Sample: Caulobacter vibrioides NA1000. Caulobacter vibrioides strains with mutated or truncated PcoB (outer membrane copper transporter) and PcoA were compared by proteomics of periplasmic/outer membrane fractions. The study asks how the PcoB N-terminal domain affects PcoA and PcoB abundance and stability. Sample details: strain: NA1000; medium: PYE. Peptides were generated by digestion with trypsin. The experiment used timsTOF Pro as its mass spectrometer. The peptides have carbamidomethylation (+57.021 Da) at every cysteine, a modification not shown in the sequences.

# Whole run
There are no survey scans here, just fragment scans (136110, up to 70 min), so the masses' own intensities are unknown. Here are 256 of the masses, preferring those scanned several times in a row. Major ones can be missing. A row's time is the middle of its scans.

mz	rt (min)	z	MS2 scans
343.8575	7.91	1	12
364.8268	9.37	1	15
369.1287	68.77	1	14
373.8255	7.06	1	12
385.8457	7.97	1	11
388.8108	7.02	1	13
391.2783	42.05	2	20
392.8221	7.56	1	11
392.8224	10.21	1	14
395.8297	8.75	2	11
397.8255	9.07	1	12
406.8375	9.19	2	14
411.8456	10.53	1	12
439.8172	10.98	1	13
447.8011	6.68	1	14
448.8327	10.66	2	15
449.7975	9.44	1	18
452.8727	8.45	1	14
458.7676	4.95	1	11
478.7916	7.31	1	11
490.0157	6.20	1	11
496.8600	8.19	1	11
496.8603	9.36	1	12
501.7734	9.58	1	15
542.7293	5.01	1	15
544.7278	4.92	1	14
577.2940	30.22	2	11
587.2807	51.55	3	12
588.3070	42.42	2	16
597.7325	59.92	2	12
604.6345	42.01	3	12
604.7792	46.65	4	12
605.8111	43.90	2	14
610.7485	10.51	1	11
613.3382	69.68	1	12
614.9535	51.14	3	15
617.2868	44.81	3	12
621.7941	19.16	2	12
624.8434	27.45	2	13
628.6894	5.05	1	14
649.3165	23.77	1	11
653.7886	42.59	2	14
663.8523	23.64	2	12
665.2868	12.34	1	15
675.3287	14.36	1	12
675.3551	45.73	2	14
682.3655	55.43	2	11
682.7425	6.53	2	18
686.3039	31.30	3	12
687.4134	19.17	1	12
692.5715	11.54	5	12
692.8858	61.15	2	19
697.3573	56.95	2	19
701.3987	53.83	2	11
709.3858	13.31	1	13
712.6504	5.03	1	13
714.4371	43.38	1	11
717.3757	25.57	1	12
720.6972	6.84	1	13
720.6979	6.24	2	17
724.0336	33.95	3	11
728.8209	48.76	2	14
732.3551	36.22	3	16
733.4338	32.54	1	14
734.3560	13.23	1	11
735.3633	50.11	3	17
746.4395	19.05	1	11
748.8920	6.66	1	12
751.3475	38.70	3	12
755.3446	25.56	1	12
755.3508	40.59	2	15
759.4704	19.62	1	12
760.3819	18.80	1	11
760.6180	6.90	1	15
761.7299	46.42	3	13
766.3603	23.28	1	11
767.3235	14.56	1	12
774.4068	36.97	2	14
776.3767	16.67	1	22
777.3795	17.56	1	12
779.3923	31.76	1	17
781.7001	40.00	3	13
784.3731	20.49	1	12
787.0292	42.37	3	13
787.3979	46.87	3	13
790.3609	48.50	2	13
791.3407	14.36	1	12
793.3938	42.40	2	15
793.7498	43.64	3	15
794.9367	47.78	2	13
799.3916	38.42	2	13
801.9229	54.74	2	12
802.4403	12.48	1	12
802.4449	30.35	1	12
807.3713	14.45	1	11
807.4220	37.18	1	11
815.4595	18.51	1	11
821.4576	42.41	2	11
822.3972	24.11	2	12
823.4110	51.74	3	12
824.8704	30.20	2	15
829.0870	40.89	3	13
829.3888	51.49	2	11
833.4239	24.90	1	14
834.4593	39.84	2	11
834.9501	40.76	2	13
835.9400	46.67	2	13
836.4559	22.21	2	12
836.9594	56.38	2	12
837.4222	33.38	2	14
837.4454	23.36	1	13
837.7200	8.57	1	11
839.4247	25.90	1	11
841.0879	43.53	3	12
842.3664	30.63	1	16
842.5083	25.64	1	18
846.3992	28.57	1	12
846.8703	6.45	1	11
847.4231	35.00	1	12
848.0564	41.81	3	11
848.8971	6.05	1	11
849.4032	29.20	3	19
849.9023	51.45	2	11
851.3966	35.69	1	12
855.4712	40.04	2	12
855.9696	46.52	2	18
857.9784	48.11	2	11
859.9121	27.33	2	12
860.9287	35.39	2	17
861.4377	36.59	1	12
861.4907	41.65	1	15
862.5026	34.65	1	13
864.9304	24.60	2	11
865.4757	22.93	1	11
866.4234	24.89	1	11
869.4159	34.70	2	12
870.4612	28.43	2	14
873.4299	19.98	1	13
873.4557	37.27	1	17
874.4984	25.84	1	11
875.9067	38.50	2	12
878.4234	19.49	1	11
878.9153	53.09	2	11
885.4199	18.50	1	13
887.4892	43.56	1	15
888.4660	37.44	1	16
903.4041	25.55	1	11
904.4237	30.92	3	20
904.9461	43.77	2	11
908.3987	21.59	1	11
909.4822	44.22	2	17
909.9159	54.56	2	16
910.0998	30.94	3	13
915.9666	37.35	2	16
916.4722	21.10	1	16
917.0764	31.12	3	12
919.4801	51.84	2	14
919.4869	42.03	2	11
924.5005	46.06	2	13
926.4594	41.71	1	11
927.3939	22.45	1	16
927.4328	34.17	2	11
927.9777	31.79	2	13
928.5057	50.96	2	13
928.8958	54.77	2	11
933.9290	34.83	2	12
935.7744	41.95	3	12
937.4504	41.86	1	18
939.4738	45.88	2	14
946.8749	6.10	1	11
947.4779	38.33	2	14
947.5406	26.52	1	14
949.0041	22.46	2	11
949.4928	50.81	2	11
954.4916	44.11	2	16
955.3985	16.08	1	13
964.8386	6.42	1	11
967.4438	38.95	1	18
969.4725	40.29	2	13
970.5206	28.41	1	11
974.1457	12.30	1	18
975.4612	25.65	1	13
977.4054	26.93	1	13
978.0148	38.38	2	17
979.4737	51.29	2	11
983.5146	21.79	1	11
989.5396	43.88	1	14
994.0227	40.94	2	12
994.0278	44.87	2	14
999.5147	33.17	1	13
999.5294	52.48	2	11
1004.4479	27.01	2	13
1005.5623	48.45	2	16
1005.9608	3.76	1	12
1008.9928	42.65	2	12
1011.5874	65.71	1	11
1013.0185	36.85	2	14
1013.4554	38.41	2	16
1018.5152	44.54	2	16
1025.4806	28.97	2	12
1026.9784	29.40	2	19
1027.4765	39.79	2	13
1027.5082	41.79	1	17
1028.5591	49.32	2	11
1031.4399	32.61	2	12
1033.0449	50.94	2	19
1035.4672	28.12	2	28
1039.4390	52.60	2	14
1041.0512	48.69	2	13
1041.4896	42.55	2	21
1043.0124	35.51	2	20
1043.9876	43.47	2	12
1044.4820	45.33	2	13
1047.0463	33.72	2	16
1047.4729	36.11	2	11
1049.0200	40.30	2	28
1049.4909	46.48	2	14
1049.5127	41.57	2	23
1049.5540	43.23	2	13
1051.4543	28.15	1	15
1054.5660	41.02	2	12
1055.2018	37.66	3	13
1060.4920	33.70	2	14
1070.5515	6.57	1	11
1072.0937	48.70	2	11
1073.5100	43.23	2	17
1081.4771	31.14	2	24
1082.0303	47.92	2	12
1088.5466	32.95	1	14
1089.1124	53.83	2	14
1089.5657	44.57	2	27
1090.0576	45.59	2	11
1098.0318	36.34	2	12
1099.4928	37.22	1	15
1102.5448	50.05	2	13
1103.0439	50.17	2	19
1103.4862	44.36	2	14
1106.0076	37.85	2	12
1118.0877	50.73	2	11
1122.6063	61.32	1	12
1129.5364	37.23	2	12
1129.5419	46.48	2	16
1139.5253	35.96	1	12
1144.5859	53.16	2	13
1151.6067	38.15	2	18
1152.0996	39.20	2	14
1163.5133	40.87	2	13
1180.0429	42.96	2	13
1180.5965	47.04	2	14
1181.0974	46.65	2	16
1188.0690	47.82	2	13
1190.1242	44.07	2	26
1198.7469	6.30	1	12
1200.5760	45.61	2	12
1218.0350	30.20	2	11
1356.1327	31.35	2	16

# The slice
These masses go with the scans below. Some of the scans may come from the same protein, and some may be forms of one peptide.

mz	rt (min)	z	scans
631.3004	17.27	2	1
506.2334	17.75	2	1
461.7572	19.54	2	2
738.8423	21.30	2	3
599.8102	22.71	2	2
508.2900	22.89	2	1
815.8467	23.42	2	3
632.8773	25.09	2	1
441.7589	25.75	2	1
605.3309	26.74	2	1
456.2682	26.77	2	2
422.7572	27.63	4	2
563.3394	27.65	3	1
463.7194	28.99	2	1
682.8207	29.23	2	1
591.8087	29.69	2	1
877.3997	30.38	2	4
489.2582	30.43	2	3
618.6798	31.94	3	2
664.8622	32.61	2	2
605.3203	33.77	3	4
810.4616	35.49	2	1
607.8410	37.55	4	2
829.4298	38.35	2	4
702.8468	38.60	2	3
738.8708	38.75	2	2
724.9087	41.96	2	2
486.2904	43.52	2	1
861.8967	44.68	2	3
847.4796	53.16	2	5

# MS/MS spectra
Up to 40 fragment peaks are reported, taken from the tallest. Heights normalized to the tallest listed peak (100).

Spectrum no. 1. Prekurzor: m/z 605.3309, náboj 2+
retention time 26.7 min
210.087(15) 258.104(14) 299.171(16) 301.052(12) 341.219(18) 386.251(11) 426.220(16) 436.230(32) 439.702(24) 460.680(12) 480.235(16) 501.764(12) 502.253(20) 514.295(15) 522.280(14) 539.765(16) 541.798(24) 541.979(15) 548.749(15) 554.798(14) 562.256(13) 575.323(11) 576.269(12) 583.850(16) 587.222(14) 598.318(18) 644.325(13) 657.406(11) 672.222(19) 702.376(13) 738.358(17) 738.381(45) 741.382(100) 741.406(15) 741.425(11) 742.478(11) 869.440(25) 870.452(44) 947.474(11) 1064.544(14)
Best candidate: AGLVQPDGSIPR
Probability: 90%
Protein: Guanine-hypoxanthine permease (CCNA_00186, A0A0H3C2Z3)
Ion assignments: [(741.382, "y7"), (738.381, "b8"), (869.440, "y8"), (341.219, "b4"), (426.220, "y8-H2O^2+"), (1064.544, "y10-NH3"), (644.325, "y6")]

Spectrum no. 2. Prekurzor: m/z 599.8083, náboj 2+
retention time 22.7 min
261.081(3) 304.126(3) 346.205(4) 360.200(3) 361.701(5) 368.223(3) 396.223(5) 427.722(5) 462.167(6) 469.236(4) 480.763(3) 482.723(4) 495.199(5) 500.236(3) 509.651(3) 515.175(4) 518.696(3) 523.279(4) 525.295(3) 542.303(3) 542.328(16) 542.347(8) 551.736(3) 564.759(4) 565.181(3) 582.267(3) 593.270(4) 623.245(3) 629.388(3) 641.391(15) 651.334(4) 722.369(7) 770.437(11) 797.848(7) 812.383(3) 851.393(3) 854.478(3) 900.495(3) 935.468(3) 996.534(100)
Best candidate: MAPEEVPVAQK
Probability: 99%
Protein: Pyruvate kinase (CCNA_02130, A0A0H3C915)
Ion assignments: [(996.534, "y9"), (542.328, "y5"), (641.391, "y6"), (770.437, "y7"), (396.223, "int. PVAQ"), (346.205, "y3"), (651.334, "int. PEEVPV"), (525.295, "y5-NH3")]

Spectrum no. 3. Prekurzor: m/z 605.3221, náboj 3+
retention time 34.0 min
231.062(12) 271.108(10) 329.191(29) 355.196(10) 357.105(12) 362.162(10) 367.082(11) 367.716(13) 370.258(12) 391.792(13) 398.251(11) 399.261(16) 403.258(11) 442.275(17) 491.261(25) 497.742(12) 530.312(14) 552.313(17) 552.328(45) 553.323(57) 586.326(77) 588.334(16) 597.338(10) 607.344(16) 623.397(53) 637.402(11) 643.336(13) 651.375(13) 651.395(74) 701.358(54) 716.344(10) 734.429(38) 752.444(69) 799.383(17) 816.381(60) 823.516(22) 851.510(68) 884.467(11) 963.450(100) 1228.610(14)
Best candidate: RVAAPGVTVFDDGSIPGR
Probability: 99%
Protein: Zn-dependent protease TldD (CCNA_03522, A0A0H3CDI5)
Ion assignments: [(963.450, "y9"), (586.326, "y6"), (651.395, "b7"), (752.444, "b8"), (851.510, "b9"), (816.381, "y8"), (701.358, "y7"), (623.397, "a7"), (552.328, "b6"), (734.429, "b8-H2O"), (329.191, "y3"), (823.516, "a9"), (442.275, "y4"), (1228.610, "b12"), (367.716, "b8-H2O^2+"), (643.336, "b13^2+"), (231.062, "int. DD"), (370.258, "a4"), (398.251, "b4"), (355.196, "int. PGVT")]

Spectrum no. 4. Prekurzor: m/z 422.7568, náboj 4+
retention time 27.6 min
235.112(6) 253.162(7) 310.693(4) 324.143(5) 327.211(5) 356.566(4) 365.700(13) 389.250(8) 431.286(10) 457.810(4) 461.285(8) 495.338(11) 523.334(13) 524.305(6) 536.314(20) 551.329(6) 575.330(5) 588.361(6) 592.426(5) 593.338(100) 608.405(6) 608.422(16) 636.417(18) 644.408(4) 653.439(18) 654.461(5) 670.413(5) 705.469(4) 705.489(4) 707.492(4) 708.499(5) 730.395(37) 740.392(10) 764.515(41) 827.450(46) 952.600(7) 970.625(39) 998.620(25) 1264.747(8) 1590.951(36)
Best candidate: PGLRPVLKPHGFLTR
Probability: 98%
Protein: Small ribosomal subunit protein uS9 (rpsI, B8H554)
Ion assignments: [(593.338, "y5"), (827.450, "y7"), (730.395, "y6"), (1590.951, "y14"), (536.314, "y4"), (365.700, "y6^2+"), (431.286, "b8^2+"), (389.250, "y3"), (1264.747, "y11"), (575.330, "y5-H2O"), (327.211, "int. GLR"), (310.693, "b6^2+")]

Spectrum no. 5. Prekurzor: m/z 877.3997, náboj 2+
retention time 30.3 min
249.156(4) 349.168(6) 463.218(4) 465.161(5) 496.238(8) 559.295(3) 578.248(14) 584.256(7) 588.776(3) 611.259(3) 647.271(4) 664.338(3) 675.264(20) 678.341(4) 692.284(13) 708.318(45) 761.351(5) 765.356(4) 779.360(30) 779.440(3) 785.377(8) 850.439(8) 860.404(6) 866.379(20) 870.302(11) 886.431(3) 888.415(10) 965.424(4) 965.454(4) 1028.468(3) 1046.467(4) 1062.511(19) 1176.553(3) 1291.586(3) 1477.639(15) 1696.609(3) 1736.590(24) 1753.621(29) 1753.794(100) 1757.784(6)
Best candidate: LYGEDNPVSAPDFSDK
Probability: 99%
Protein: Zn-dependent protease TldD (CCNA_03522, A0A0H3CDI5)
Ion assignments: [(1753.794, "parent"), (708.318, "y6"), (779.360, "y7"), (675.264, "b6-NH3"), (866.379, "y8"), (1062.511, "y10"), (1477.639, "y14"), (578.248, "b5"), (692.284, "b6"), (888.415, "b8"), (496.238, "y4"), (349.168, "y3"), (761.351, "y7-H2O"), (465.161, "int. YGED"), (249.156, "a2"), (463.218, "b4"), (965.454, "y9"), (1046.467, "b10"), (1291.586, "y12"), (611.259, "y5"), (1028.468, "b10-H2O"), (588.776, "y11^2+"), (1176.553, "y11")]

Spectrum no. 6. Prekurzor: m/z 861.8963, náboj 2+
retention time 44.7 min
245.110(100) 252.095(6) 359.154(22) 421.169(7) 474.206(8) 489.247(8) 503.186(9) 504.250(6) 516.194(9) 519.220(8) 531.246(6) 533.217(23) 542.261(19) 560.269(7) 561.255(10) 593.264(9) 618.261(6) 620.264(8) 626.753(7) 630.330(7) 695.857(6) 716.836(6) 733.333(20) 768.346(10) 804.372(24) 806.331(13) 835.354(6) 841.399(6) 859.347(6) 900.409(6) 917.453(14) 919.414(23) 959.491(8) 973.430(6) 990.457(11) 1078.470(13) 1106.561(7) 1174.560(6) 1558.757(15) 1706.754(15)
Best candidate: TDAQGFDALASLSSNPE
Probability: 90%
Protein: Small ribosomal subunit protein uS9 (rpsI, B8H554)
Ion assignments: [(245.110, "y2"), (804.372, "y8"), (919.414, "b9"), (533.217, "y5"), (359.154, "y3"), (733.333, "y7"), (917.453, "y9"), (806.331, "b8"), (990.457, "b10"), (516.194, "y5-NH3"), (620.264, "b6"), (973.430, "b10-NH3")]

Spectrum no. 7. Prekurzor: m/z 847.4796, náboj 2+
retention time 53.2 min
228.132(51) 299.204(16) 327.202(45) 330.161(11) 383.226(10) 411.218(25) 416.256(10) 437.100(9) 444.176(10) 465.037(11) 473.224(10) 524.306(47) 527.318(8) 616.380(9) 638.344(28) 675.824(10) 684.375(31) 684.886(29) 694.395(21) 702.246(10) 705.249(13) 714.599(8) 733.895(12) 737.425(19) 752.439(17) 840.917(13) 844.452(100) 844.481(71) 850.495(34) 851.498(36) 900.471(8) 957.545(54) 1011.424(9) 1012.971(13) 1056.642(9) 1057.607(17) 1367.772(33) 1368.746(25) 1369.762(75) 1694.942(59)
Best candidate: GVAVPDVVIPMSPLTAK
Probability: 90%
Protein: Pyruvate kinase (CCNA_02130, A0A0H3C915)
Ion assignments: [(844.452, "y8"), (957.545, "y9"), (228.132, "b3"), (524.306, "int. PDVVI"), (327.202, "b4"), (851.498, "b9 13C"), (850.495, "b9"), (1367.772, "y13"), (684.375, "y13^2+"), (638.344, "b7"), (411.218, "int. VPDV"), (737.425, "b8"), (299.204, "a4"), (383.226, "int. PLTA")]

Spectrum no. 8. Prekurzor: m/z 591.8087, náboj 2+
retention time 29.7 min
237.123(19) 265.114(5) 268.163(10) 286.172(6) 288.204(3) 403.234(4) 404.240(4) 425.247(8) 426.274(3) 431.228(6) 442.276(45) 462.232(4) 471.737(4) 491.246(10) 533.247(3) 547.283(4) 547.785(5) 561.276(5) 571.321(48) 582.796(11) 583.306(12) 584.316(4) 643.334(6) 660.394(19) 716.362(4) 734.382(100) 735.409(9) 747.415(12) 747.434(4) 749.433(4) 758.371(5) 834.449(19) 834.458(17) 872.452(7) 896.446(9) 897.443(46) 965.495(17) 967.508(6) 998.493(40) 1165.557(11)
Best candidate: ALTYYEPGLR
Probability: 99%
Protein: Small ribosomal subunit protein uS9 (rpsI, B8H554)
Ion assignments: [(734.382, "y6"), (571.321, "y5"), (897.443, "y7"), (442.276, "y4"), (998.493, "y8"), (268.163, "b3-H2O"), (425.247, "y4-NH3"), (431.228, "b4-H2O"), (286.172, "b3"), (547.785, "y9-NH3^2+"), (716.362, "y6-H2O"), (547.283, "y9-H2O^2+"), (288.204, "y2")]

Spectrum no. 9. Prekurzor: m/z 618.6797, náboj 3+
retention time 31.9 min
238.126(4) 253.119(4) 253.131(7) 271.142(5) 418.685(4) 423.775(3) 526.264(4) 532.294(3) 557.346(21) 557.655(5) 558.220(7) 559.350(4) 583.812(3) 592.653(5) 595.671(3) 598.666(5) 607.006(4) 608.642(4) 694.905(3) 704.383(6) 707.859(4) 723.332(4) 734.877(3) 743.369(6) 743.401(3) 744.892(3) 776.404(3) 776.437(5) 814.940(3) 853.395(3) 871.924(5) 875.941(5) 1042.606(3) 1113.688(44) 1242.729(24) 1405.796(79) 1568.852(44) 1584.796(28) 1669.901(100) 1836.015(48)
Compared with scan 8, this peptide measures about 671.41 Da heavier. Moved by the same mass: that scan's y4 to 1113.688 (y10 here), y5 to 1242.729 (y11 here), y6 to 1405.796 (y12 here), y7 to 1568.852 (y13 here), y8 to 1669.901 (y14 here).
Best candidate: ALTYYEPGLRPVLKPH
Probability: 90%
Protein: Small ribosomal subunit protein uS9 (rpsI, B8H554)
Ion assignments: [(1669.901, "y14"), (1405.796, "y12"), (1568.852, "y13"), (1113.688, "y10"), (1242.729, "y11"), (557.346, "y10^2+"), (253.131, "y2"), (723.332, "b6-H2O"), (423.775, "y7^2+")]

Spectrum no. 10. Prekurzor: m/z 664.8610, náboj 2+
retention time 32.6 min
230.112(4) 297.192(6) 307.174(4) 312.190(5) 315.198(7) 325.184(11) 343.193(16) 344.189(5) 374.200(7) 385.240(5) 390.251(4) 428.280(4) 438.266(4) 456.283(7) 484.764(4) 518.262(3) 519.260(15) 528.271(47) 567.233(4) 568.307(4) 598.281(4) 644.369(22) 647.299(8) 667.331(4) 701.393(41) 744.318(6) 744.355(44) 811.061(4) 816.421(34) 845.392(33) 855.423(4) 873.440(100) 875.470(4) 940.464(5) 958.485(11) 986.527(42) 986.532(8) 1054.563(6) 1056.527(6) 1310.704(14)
Best candidate: GATLIGDGPSALTR
Probability: 99%
Protein: Zn-dependent protease TldD (CCNA_03522, A0A0H3CDI5)
Ion assignments: [(873.440, "y9"), (986.527, "y10"), (701.393, "y7"), (816.421, "y8"), (644.369, "y6"), (343.193, "b4"), (325.184, "b4-H2O"), (456.283, "b5"), (940.464, "b11"), (385.240, "int. TLIG"), (438.266, "b5-H2O"), (484.764, "y10-H2O^2+"), (667.331, "b8-H2O"), (230.112, "b3"), (855.423, "y9-H2O")]

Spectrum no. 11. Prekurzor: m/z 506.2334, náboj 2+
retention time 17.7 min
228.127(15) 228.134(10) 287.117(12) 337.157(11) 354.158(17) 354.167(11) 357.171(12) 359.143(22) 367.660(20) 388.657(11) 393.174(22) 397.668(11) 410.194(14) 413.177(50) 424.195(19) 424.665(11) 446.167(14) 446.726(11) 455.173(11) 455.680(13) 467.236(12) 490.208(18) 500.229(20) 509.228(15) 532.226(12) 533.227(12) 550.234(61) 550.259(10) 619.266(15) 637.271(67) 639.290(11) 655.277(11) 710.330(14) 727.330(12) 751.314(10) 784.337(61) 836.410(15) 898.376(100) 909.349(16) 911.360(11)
Best candidate: LNFSHGAHE
Probability: 99%
Protein: Pyruvate kinase (CCNA_02130, A0A0H3C915)
Ion assignments: [(898.376, "y8"), (637.271, "y6"), (550.234, "y5"), (784.337, "y7"), (413.177, "y4"), (424.195, "b8-NH3^2+"), (619.266, "y6-H2O"), (710.330, "b7-NH3"), (532.226, "y5-H2O"), (639.290, "b6-NH3"), (228.134, "b2")]

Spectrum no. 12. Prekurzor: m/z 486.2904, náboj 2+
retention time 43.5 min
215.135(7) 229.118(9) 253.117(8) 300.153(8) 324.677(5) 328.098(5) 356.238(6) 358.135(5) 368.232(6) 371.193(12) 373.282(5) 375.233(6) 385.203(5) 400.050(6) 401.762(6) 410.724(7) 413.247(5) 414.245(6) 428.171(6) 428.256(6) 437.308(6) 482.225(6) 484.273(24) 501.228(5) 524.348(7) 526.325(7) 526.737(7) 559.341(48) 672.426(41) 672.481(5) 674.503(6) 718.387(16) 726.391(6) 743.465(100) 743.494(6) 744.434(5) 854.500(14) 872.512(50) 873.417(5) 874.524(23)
Best candidate: VEALADLLK
Probability: 99%
Protein: GumN superfamily protein (CCNA_00733, A0A0H3C5F2)
Ion assignments: [(743.465, "y7"), (872.512, "y8"), (559.341, "y5"), (672.426, "y6"), (484.273, "b5"), (854.500, "y8-H2O"), (371.193, "int. ALAD"), (229.118, "b2"), (300.153, "b3"), (413.247, "b4"), (373.282, "y3")]

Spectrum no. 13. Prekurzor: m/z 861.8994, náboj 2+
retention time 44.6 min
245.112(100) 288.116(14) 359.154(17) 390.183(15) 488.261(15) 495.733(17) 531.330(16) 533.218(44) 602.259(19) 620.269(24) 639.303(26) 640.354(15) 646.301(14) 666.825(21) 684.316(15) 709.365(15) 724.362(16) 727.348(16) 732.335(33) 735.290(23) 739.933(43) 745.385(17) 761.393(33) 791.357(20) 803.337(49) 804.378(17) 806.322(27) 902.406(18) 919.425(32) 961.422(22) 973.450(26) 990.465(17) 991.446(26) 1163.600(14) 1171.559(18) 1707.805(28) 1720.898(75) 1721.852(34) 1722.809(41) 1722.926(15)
The same precursor as scan 6 and at about the same time. The peaks in common include scan 6's b6, b8, b9, b10, y2, y3, y5 and y8.
Best candidate: TDAQGFDALASLSSNPE
Probability: 99%
Protein: Small ribosomal subunit protein uS9 (rpsI, B8H554)
Ion assignments: [(245.112, "y2"), (533.218, "y5"), (919.425, "b9"), (806.322, "b8"), (620.269, "b6"), (735.290, "b7"), (602.259, "b6-H2O"), (902.406, "b9-NH3"), (804.378, "y8"), (990.465, "b10"), (359.154, "y3"), (646.301, "y6"), (288.116, "b3")]

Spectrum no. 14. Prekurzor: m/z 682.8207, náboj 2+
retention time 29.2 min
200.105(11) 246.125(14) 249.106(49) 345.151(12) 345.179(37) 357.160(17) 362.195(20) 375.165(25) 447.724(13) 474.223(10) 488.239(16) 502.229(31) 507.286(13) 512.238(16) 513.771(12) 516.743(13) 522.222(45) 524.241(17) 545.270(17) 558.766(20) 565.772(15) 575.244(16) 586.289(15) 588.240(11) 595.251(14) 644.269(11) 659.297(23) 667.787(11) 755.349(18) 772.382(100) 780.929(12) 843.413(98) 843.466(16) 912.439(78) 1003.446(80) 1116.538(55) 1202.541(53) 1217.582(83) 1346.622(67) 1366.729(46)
Best candidate: KTDDAAGLACLTE
Probability: 99%
Protein: GumN superfamily protein (CCNA_00733, A0A0H3C5F2)
Ion assignments: [(772.382, "b8"), (843.413, "b9"), (1217.582, "b12"), (1003.446, "b10"), (1116.538, "b11"), (249.106, "y2"), (522.222, "y4"), (345.179, "b3"), (502.229, "b10^2+"), (659.297, "b7"), (362.195, "y3"), (558.766, "b11^2+"), (755.349, "b8-NH3"), (575.244, "y5-H2O")]

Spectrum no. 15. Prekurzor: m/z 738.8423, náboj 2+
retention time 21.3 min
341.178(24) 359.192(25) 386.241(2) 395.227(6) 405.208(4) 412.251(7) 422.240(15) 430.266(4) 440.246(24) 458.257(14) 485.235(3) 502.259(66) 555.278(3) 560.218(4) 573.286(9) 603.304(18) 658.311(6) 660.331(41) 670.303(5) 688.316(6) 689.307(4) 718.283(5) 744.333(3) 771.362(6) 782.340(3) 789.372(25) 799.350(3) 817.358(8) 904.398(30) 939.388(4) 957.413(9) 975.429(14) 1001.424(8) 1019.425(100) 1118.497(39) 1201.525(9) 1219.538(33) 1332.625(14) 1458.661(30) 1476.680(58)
Best candidate: GSLTVDDEGTPTER
Probability: 99%
Protein: Zn-dependent protease TldD (CCNA_03522, A0A0H3CDI5)
Ion assignments: [(1019.425, "y9"), (502.259, "y4"), (1476.680, "parent"), (660.331, "y6"), (1118.497, "y10"), (1219.538, "y11"), (904.398, "y8"), (359.192, "b4"), (789.372, "y7"), (440.246, "b5-H2O"), (341.178, "b4-H2O"), (603.304, "y5"), (458.257, "b5"), (975.429, "b10"), (1332.625, "y12"), (573.286, "b6"), (957.413, "b10-H2O"), (1201.525, "y11-H2O"), (1001.424, "y9-H2O"), (817.358, "b8"), (771.362, "y7-H2O"), (658.311, "y12-NH3^2+"), (688.316, "b7"), (670.303, "b7-H2O"), (430.266, "a5"), (405.208, "y3"), (485.235, "y4-NH3"), (555.278, "b6-H2O"), (799.350, "b8-H2O")]

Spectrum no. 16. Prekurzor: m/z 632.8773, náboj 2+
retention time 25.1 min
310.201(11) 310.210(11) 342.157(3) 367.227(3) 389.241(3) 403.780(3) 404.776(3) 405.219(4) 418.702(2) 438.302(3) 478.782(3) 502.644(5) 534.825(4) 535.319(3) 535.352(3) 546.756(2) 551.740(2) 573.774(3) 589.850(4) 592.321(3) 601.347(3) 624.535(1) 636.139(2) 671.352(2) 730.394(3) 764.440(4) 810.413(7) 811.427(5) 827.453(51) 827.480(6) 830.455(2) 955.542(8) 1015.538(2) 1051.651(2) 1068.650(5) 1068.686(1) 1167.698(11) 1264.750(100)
Compared with scan 4, this peptide measures about 423.26 Da lighter. Recurring here: that scan's y3, y6 and y7. Shifted by that mass: that scan's y14 to 1167.698 (y10 here).
Best candidate: PVLKPHGFLTR
Probability: 99%
Protein: Small ribosomal subunit protein uS9 (rpsI, B8H554)
Ion assignments: [(1264.750, "parent"), (827.453, "y7"), (1167.698, "y10"), (310.210, "b3"), (955.542, "y8"), (810.413, "y7-NH3"), (1068.650, "y9"), (534.825, "y9^2+"), (405.219, "y7-H2O^2+"), (438.302, "b4"), (535.352, "b5"), (342.157, "int. HGF"), (730.394, "y6"), (389.241, "y3")]

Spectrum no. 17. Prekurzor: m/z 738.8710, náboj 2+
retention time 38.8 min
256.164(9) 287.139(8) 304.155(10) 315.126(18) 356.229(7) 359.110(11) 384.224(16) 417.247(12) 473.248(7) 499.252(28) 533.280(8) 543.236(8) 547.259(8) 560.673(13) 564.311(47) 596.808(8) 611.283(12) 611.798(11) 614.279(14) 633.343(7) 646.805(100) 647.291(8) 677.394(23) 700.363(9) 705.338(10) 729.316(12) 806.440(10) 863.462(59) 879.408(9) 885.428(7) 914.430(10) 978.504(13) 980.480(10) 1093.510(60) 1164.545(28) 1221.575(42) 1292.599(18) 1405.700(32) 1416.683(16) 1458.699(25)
Best candidate: ALAGADDGELFLER
Probability: 99%
Protein: Zn-dependent protease TldD (CCNA_03522, A0A0H3CDI5)
Ion assignments: [(646.805, "y12^2+"), (1093.510, "y9"), (863.462, "y7"), (564.311, "y4"), (1221.575, "y11"), (1405.700, "y13"), (1164.545, "y10"), (499.252, "b6"), (677.394, "y5"), (1292.599, "y12"), (384.224, "b5"), (614.279, "b7"), (978.504, "y8"), (611.283, "y11^2+"), (417.247, "y3"), (806.440, "y6"), (256.164, "b3"), (287.139, "y2-NH3"), (547.259, "y9^2+"), (356.229, "a5")]

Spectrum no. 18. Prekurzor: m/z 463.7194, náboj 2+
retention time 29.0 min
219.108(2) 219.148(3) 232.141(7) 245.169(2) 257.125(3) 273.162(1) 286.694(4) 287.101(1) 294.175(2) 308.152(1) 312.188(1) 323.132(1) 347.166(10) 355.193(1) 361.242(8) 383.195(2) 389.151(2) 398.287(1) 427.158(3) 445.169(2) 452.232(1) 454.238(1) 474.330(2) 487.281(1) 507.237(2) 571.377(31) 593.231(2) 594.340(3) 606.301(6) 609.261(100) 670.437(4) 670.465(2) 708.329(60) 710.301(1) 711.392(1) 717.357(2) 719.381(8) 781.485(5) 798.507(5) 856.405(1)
Best candidate: AFVFDDGR
Probability: 95%
Protein: Zn-dependent protease TldD (CCNA_03522, A0A0H3CDI5)
Ion assignments: [(609.261, "y5"), (708.329, "y6"), (347.166, "y3"), (232.141, "y2"), (445.169, "y4-NH3")]

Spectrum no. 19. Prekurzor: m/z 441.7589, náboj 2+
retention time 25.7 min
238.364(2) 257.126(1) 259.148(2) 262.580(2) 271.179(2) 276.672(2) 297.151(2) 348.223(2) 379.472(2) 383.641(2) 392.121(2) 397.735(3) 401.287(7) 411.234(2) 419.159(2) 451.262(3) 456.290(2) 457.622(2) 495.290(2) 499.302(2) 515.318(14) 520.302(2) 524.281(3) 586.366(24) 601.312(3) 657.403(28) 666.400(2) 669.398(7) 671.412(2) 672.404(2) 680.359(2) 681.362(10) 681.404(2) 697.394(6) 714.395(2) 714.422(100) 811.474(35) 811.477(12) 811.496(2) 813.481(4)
Best candidate: APGAANLLR
Probability: 99%
Protein: Pyruvate kinase (CCNA_02130, A0A0H3C915)
Ion assignments: [(714.422, "y7"), (657.403, "y6"), (586.366, "y5"), (811.477, "y8"), (401.287, "y3"), (697.394, "y7-NH3"), (524.281, "int. PGAANL"), (271.179, "y2-NH3"), (257.126, "int. AAN")]

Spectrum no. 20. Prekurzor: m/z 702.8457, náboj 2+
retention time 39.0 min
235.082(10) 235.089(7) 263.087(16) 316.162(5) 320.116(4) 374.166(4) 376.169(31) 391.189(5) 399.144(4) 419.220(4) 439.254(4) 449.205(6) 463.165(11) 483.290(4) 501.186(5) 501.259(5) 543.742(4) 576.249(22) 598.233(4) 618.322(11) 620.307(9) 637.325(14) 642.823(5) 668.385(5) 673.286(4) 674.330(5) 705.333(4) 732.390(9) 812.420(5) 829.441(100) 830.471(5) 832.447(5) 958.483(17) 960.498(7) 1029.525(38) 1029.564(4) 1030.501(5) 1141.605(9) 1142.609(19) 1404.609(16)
Best candidate: MMIAQ(deam)PLEVTDR
Probability: 99%
Protein: Small ribosomal subunit protein uS9 (rpsI, B8H554)
Ion assignments: [(829.441, "y7"), (1029.525, "y9"), (376.169, "b3"), (576.249, "b5"), (1142.609, "y10"), (958.483, "y8"), (263.087, "b2"), (637.325, "y11^2+"), (732.390, "y6"), (235.089, "a2"), (812.420, "y7-NH3"), (391.189, "y3"), (374.166, "y3-NH3"), (439.254, "int. PLEV")]

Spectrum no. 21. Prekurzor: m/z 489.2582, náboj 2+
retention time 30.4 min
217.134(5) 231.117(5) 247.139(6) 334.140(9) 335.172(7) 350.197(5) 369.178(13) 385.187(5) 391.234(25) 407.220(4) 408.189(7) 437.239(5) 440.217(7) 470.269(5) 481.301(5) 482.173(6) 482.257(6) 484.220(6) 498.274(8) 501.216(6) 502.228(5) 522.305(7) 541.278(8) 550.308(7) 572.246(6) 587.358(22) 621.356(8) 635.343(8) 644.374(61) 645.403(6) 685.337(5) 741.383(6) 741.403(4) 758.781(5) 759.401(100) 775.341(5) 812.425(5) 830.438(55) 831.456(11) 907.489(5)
Best candidate: FADGPVMLK
Probability: 99%
Protein: Pyruvate kinase (CCNA_02130, A0A0H3C915)
Ion assignments: [(759.401, "y7"), (644.374, "y6"), (830.438, "y8"), (391.234, "y3"), (587.358, "y5"), (334.140, "b3"), (741.383, "y7-H2O"), (812.425, "y8-H2O"), (385.187, "int. GPVM")]

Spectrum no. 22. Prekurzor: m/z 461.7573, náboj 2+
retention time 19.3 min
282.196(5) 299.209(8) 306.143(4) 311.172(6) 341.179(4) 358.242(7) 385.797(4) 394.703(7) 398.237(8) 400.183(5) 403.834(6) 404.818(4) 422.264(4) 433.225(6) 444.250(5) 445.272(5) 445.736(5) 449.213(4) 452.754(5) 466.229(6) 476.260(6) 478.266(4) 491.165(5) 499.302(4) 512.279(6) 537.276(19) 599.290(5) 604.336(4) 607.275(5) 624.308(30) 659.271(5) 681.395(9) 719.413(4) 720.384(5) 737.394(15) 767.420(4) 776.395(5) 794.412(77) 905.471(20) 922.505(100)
Best candidate: KGISAFSGR
Probability: 99%
Protein: Zn-dependent protease TldD (CCNA_03522, A0A0H3CDI5)
Ion assignments: [(922.505, "parent"), (794.412, "y8"), (624.308, "y6"), (537.276, "y5"), (737.394, "y7"), (299.209, "b3"), (452.754, "parent-H2O^2+"), (776.395, "y8-H2O"), (607.275, "y6-NH3"), (604.336, "b6"), (306.143, "int. SAF"), (449.213, "y4-NH3")]

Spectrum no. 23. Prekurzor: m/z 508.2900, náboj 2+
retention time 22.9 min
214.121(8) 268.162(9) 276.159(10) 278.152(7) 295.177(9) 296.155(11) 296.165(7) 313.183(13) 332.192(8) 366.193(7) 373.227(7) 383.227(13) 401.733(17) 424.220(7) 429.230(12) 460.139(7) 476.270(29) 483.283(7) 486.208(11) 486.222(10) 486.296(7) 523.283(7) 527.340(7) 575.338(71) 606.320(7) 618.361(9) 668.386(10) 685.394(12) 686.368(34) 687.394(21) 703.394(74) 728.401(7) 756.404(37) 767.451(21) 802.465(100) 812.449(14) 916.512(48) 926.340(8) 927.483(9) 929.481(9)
Best candidate: VNVQVTVEK
Probability: 99%
Protein: Zn-dependent protease TldD (CCNA_03522, A0A0H3CDI5)
Ion assignments: [(802.465, "y7"), (703.394, "y6"), (575.338, "y5"), (916.512, "y8"), (686.368, "y6-NH3"), (476.270, "y4"), (401.733, "y7^2+"), (313.183, "b3"), (685.394, "y6-H2O"), (429.230, "int. VTVE"), (276.159, "y2"), (295.177, "b3-H2O"), (214.121, "b2"), (296.165, "b3-NH3"), (424.220, "b4-NH3"), (523.283, "b5-NH3")]

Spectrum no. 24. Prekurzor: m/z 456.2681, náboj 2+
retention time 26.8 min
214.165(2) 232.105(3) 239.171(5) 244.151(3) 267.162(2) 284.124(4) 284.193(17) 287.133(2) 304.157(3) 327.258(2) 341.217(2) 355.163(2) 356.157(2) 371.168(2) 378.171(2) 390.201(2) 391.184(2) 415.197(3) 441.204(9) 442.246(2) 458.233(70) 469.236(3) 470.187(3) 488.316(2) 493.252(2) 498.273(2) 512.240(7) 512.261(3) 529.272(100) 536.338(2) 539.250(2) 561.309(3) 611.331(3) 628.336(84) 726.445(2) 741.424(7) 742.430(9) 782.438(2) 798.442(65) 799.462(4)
Best candidate: LGLVAPGER
Probability: 99%
Protein: Pyruvate kinase (CCNA_02130, A0A0H3C915)
Ion assignments: [(529.272, "y5"), (628.336, "y6"), (458.233, "y4"), (798.442, "y8"), (284.193, "b3"), (441.204, "y4-NH3"), (741.424, "y7"), (512.240, "y5-NH3"), (284.124, "int. PGE"), (304.157, "y2"), (341.217, "int. GLVA"), (287.133, "y2-NH3")]

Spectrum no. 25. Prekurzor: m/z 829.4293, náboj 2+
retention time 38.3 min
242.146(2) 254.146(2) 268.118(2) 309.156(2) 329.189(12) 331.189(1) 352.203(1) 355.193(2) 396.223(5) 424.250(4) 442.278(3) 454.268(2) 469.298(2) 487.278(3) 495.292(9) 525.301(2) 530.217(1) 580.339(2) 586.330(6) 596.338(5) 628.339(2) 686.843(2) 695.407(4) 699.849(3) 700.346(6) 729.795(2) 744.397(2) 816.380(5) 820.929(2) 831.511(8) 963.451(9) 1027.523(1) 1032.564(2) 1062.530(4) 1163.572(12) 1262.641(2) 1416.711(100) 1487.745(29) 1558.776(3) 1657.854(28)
Relative to scan 3, this peptide measures about 156.10 Da lighter. The peaks in common include scan 3's y3, y4, y6, y8 and y9. Moved by the same mass: scan 3's b4 to 242.146 (b3 here), b6 to 396.223 (b5 here), b7 to 495.292 (b6 here), b8 to 596.338 (b7 here), b9 to 695.407 (b8 here).
Best candidate: VAAPGVTVFDDGSIPGR
Probability: 99%
Protein: Zn-dependent protease TldD (CCNA_03522, A0A0H3CDI5)
Ion assignments: [(1416.711, "y14"), (1487.745, "y15"), (1657.854, "parent"), (1163.572, "y11"), (329.189, "y3"), (963.451, "y9"), (495.292, "b6"), (700.346, "y14-NH3^2+"), (586.330, "y6"), (816.380, "y8"), (596.338, "b7"), (396.223, "b5"), (1062.530, "y10"), (695.407, "b8"), (442.278, "y4"), (1558.776, "y16"), (699.849, "y14-H2O^2+"), (820.929, "parent-NH3^2+"), (1262.641, "y12"), (242.146, "b3"), (454.268, "int. PGVTV")]

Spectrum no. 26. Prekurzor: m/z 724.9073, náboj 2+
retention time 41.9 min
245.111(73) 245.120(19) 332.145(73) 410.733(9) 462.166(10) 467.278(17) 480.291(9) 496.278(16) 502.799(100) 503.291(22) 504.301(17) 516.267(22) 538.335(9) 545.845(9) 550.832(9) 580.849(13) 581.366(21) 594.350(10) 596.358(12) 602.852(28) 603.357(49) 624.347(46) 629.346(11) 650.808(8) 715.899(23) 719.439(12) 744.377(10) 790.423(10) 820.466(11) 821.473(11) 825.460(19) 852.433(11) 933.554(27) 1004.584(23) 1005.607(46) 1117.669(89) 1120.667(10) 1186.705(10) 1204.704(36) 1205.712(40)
Best candidate: ERPLQPVLALSPE
Probability: 99%
Protein: Pyruvate kinase (CCNA_02130, A0A0H3C915)
Ion assignments: [(502.799, "b9^2+"), (1117.669, "b10"), (245.111, "y2"), (332.145, "y3"), (624.347, "b5"), (1205.712, "b11 13C"), (1204.704, "b11"), (602.852, "b11^2+"), (933.554, "b8"), (715.899, "parent-H2O^2+"), (1004.584, "b9"), (516.267, "y5"), (581.366, "int. PVLALS"), (825.460, "y8"), (467.278, "b8^2+"), (496.278, "b4"), (821.473, "b7 13C"), (820.466, "b7"), (629.346, "y6"), (594.350, "b11-NH3^2+"), (1186.705, "b11-H2O"), (550.832, "b10-NH3^2+"), (410.733, "b7^2+")]

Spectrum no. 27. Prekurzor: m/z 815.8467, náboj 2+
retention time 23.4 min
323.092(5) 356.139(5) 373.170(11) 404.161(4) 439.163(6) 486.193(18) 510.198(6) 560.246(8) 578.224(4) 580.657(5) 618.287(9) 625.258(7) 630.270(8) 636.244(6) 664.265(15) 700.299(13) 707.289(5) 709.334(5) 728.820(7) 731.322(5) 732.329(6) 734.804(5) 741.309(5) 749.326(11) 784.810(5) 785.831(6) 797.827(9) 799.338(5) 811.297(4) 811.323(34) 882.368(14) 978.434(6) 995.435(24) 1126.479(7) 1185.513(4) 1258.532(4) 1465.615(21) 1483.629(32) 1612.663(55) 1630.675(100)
Best candidate: MTNTGMLAGEHDPQE
Probability: 99%
Protein: Zn-dependent protease TldD (CCNA_03522, A0A0H3CDI5)
Ion assignments: [(1630.675, "parent"), (811.323, "y7"), (1483.629, "b14"), (995.435, "y9"), (1465.615, "b14-H2O"), (882.368, "y8"), (749.326, "b7"), (373.170, "y3"), (625.258, "y5"), (1126.479, "y10"), (978.434, "y9-NH3"), (636.244, "b6"), (356.139, "y3-NH3"), (741.309, "y14-H2O^2+"), (731.322, "b7-H2O"), (404.161, "int. NTGM"), (1258.532, "b12")]

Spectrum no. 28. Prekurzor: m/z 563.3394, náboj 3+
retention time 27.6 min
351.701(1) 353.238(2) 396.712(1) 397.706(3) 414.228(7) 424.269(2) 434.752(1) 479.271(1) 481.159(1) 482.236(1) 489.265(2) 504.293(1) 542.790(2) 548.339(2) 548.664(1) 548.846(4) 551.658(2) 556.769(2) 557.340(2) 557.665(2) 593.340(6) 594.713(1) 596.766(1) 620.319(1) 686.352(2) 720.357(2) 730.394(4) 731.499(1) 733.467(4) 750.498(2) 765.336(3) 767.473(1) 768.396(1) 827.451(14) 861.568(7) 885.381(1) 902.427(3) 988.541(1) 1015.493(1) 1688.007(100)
Same neutral mass as scan 4, at another charge and at about the same time. Recurring here: scan 4's y5, y6 and y7.
Best candidate: PGLRPVLKPHGFLTR
Probability: 90%
Protein: Small ribosomal subunit protein uS9 (rpsI, B8H554)
Ion assignments: [(1688.007, "parent"), (827.451, "y7"), (861.568, "b8"), (414.228, "y7^2+"), (593.340, "y5"), (733.467, "b7"), (730.394, "y6"), (424.269, "b4"), (548.339, "b10^2+"), (557.340, "parent-H2O^3+"), (557.665, "parent-NH3^3+"), (504.293, "b5-NH3"), (767.473, "y13^2+")]

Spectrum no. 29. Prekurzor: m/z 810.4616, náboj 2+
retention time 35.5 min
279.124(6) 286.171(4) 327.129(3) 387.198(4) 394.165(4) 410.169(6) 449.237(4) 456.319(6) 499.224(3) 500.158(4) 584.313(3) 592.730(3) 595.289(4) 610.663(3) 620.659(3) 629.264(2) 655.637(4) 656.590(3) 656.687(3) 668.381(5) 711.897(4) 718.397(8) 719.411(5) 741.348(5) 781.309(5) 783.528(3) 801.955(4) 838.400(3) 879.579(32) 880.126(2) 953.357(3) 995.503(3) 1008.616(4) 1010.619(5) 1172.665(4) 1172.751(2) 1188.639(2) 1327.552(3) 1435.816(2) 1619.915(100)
Against scan 9, this peptide measures about 234.11 Da lighter. Shifted by that mass: scan 9's y10 to 879.579 (y8 here), y11 to 1008.616 (y9 here), y14 to 1435.816 (y12 here).
Best candidate: ALTYYEPGLRPVLK
Probability: 99%
Protein: Small ribosomal subunit protein uS9 (rpsI, B8H554)
Ion assignments: [(1619.915, "parent"), (879.579, "y8"), (718.397, "y12^2+"), (456.319, "y4"), (741.348, "b6"), (449.237, "b4"), (801.955, "parent-NH3^2+"), (286.171, "b3"), (1008.616, "y9"), (838.400, "b7"), (1435.816, "y12")]

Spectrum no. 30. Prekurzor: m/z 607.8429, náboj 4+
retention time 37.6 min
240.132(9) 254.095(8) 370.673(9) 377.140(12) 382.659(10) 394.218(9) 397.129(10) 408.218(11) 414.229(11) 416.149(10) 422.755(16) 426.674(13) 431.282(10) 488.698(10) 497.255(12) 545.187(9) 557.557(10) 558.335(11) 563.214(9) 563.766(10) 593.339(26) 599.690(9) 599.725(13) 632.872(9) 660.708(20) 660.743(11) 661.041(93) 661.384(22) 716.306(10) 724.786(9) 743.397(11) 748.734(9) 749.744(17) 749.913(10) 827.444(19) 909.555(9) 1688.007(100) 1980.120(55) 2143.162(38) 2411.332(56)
Compared with scan 9, the neutral mass is about 574.33 Da heavier. Moved by the same mass: scan 9's y2 to 827.444 (y7 here), y10 to 1688.007 (y15 here), y12 to 1980.120 (y17 here), y13 to 2143.162 (y18 here).
Best candidate: ALTYYEPGLRPVLKPHGFLTR
Probability: 90%
Protein: Small ribosomal subunit protein uS9 (rpsI, B8H554)
Ion assignments: [(1688.007, "y15"), (1980.120, "y17"), (2143.162, "y18"), (593.339, "y5"), (660.708, "y17^3+"), (827.444, "y7"), (414.229, "y7^2+"), (632.872, "y11^2+"), (748.734, "y19^3+")]

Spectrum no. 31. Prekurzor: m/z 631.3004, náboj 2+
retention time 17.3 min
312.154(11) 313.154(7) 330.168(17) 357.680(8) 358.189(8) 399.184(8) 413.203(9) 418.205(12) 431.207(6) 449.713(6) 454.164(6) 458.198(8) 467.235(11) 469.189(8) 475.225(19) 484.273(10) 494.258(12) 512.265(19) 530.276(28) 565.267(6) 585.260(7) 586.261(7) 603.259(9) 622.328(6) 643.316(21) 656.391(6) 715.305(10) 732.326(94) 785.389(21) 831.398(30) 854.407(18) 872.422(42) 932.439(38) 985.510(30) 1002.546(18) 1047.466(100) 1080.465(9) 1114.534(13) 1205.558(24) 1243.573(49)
Best candidate: TLDTVEQGQDR
Probability: 99%
Protein: GumN superfamily protein (CCNA_00733, A0A0H3C5F2)
Ion assignments: [(1047.466, "y9"), (732.326, "y6"), (932.439, "y8"), (831.398, "y7"), (530.276, "b5"), (475.225, "y4"), (512.265, "b5-H2O"), (330.168, "b3"), (418.205, "y3"), (312.154, "b3-H2O"), (715.305, "y6-NH3"), (413.203, "b4-H2O"), (458.198, "y4-NH3"), (586.261, "y5-NH3"), (431.207, "b4")]

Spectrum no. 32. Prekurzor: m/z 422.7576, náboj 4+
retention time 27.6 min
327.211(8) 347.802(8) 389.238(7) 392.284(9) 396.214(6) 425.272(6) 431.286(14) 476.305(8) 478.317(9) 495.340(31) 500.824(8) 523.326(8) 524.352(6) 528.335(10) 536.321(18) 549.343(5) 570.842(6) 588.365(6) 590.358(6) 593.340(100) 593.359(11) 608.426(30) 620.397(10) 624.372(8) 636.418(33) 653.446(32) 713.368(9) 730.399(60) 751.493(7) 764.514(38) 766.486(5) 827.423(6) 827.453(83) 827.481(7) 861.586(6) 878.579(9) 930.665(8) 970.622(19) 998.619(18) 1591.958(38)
The same precursor as scan 4 and at about the same time. Recurring here: that scan's b8^2+, y4, y5, y6 and y7.
Best candidate: PGLRPVLKPHGFLTR
Probability: 90%
Protein: Small ribosomal subunit protein uS9 (rpsI, B8H554)
Ion assignments: [(593.340, "y5"), (827.453, "y7"), (730.399, "y6"), (536.321, "y4"), (431.286, "b8^2+"), (713.368, "y6-NH3"), (327.211, "int. GLR"), (624.372, "y11-NH3^2+")]

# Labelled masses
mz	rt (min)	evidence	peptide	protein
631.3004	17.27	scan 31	TLDTVEQGQDR	GumN superfamily protein (A0A0H3C5F2)
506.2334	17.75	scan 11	LNFSHGAHE	Pyruvate kinase (A0A0H3C915)
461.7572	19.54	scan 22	KGISAFSGR	Zn-dependent protease TldD (A0A0H3CDI5)
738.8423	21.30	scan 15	GSLTVDDEGTPTER	Zn-dependent protease TldD (A0A0H3CDI5)
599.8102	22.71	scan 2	MAPEEVPVAQK	Pyruvate kinase (A0A0H3C915)
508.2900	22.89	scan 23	VNVQVTVEK	Zn-dependent protease TldD (A0A0H3CDI5)
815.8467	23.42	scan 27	MTNTGMLAGEHDPQE	Zn-dependent protease TldD (A0A0H3CDI5)
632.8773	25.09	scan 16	PVLKPHGFLTR	rpsI
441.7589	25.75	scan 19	APGAANLLR	Pyruvate kinase (A0A0H3C915)
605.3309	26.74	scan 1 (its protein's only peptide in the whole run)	AGLVQPDGSIPR	Guanine-hypoxanthine permease (A0A0H3C2Z3) (rests on one peptide)
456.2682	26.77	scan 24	LGLVAPGER	Pyruvate kinase (A0A0H3C915)
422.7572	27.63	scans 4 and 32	PGLRPVLKPHGFLTR	rpsI
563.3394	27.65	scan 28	PGLRPVLKPHGFLTR	rpsI
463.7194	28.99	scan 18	AFVFDDGR	Zn-dependent protease TldD (A0A0H3CDI5)
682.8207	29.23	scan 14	KTDDAAGLACLTE	GumN superfamily protein (A0A0H3C5F2)
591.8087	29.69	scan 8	ALTYYEPGLR	rpsI
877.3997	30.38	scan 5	LYGEDNPVSAPDFSDK	Zn-dependent protease TldD (A0A0H3CDI5)
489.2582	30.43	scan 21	FADGPVMLK	Pyruvate kinase (A0A0H3C915)
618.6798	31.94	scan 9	ALTYYEPGLRPVLKPH	rpsI
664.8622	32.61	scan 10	GATLIGDGPSALTR	Zn-dependent protease TldD (A0A0H3CDI5)
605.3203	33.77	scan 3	RVAAPGVTVFDDGSIPGR	Zn-dependent protease TldD (A0A0H3CDI5)
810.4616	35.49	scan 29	ALTYYEPGLRPVLK	rpsI
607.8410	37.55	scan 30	ALTYYEPGLRPVLKPHGFLTR	rpsI
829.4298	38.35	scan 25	VAAPGVTVFDDGSIPGR	Zn-dependent protease TldD (A0A0H3CDI5)
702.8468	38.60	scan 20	MMIAQ(deam)PLEVTDR	rpsI
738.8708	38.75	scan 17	ALAGADDGELFLER	Zn-dependent protease TldD (A0A0H3CDI5)
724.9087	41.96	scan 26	ERPLQPVLALSPE	Pyruvate kinase (A0A0H3C915)
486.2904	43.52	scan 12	VEALADLLK	GumN superfamily protein (A0A0H3C5F2)
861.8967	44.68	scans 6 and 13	TDAQGFDALASLSSNPE	rpsI
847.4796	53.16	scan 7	GVAVPDVVIPMSPLTAK	Pyruvate kinase (A0A0H3C915)

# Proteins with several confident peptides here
- Scans 2, 7, 11, 19, 21, 24 and 26: 7 peptides of Pyruvate kinase (CCNA_02130, A0A0H3C915). These scans cover residues 36-44, 80-88, 158-174, 248-258, 388-400, 438-446 and 457-465 of its 476 residues.
- Scans 3, 5, 10, 15, 17, 18, 22, 23, 25 and 27: 10 peptides of Zn-dependent protease TldD (CCNA_03522, A0A0H3CDI5). These scans cover residues 30-43, 48-55, 119-134, 185-193, 272-280, 284-301, 303-316, 359-373 and 420-433 of its 478 residues.
- Scans 4, 6, 8, 9, 13, 16, 20, 28, 29, 30 and 32: 8 peptides of Small ribosomal subunit protein uS9 (rpsI, B8H554). These scans cover residues 2-18, 73-84 and 113-133 of its 157 residues.
- Scans 12, 14 and 31: 3 peptides of GumN superfamily protein (CCNA_00733, A0A0H3C5F2). These scans cover residues 200-223 and 268-276 of its 312 residues.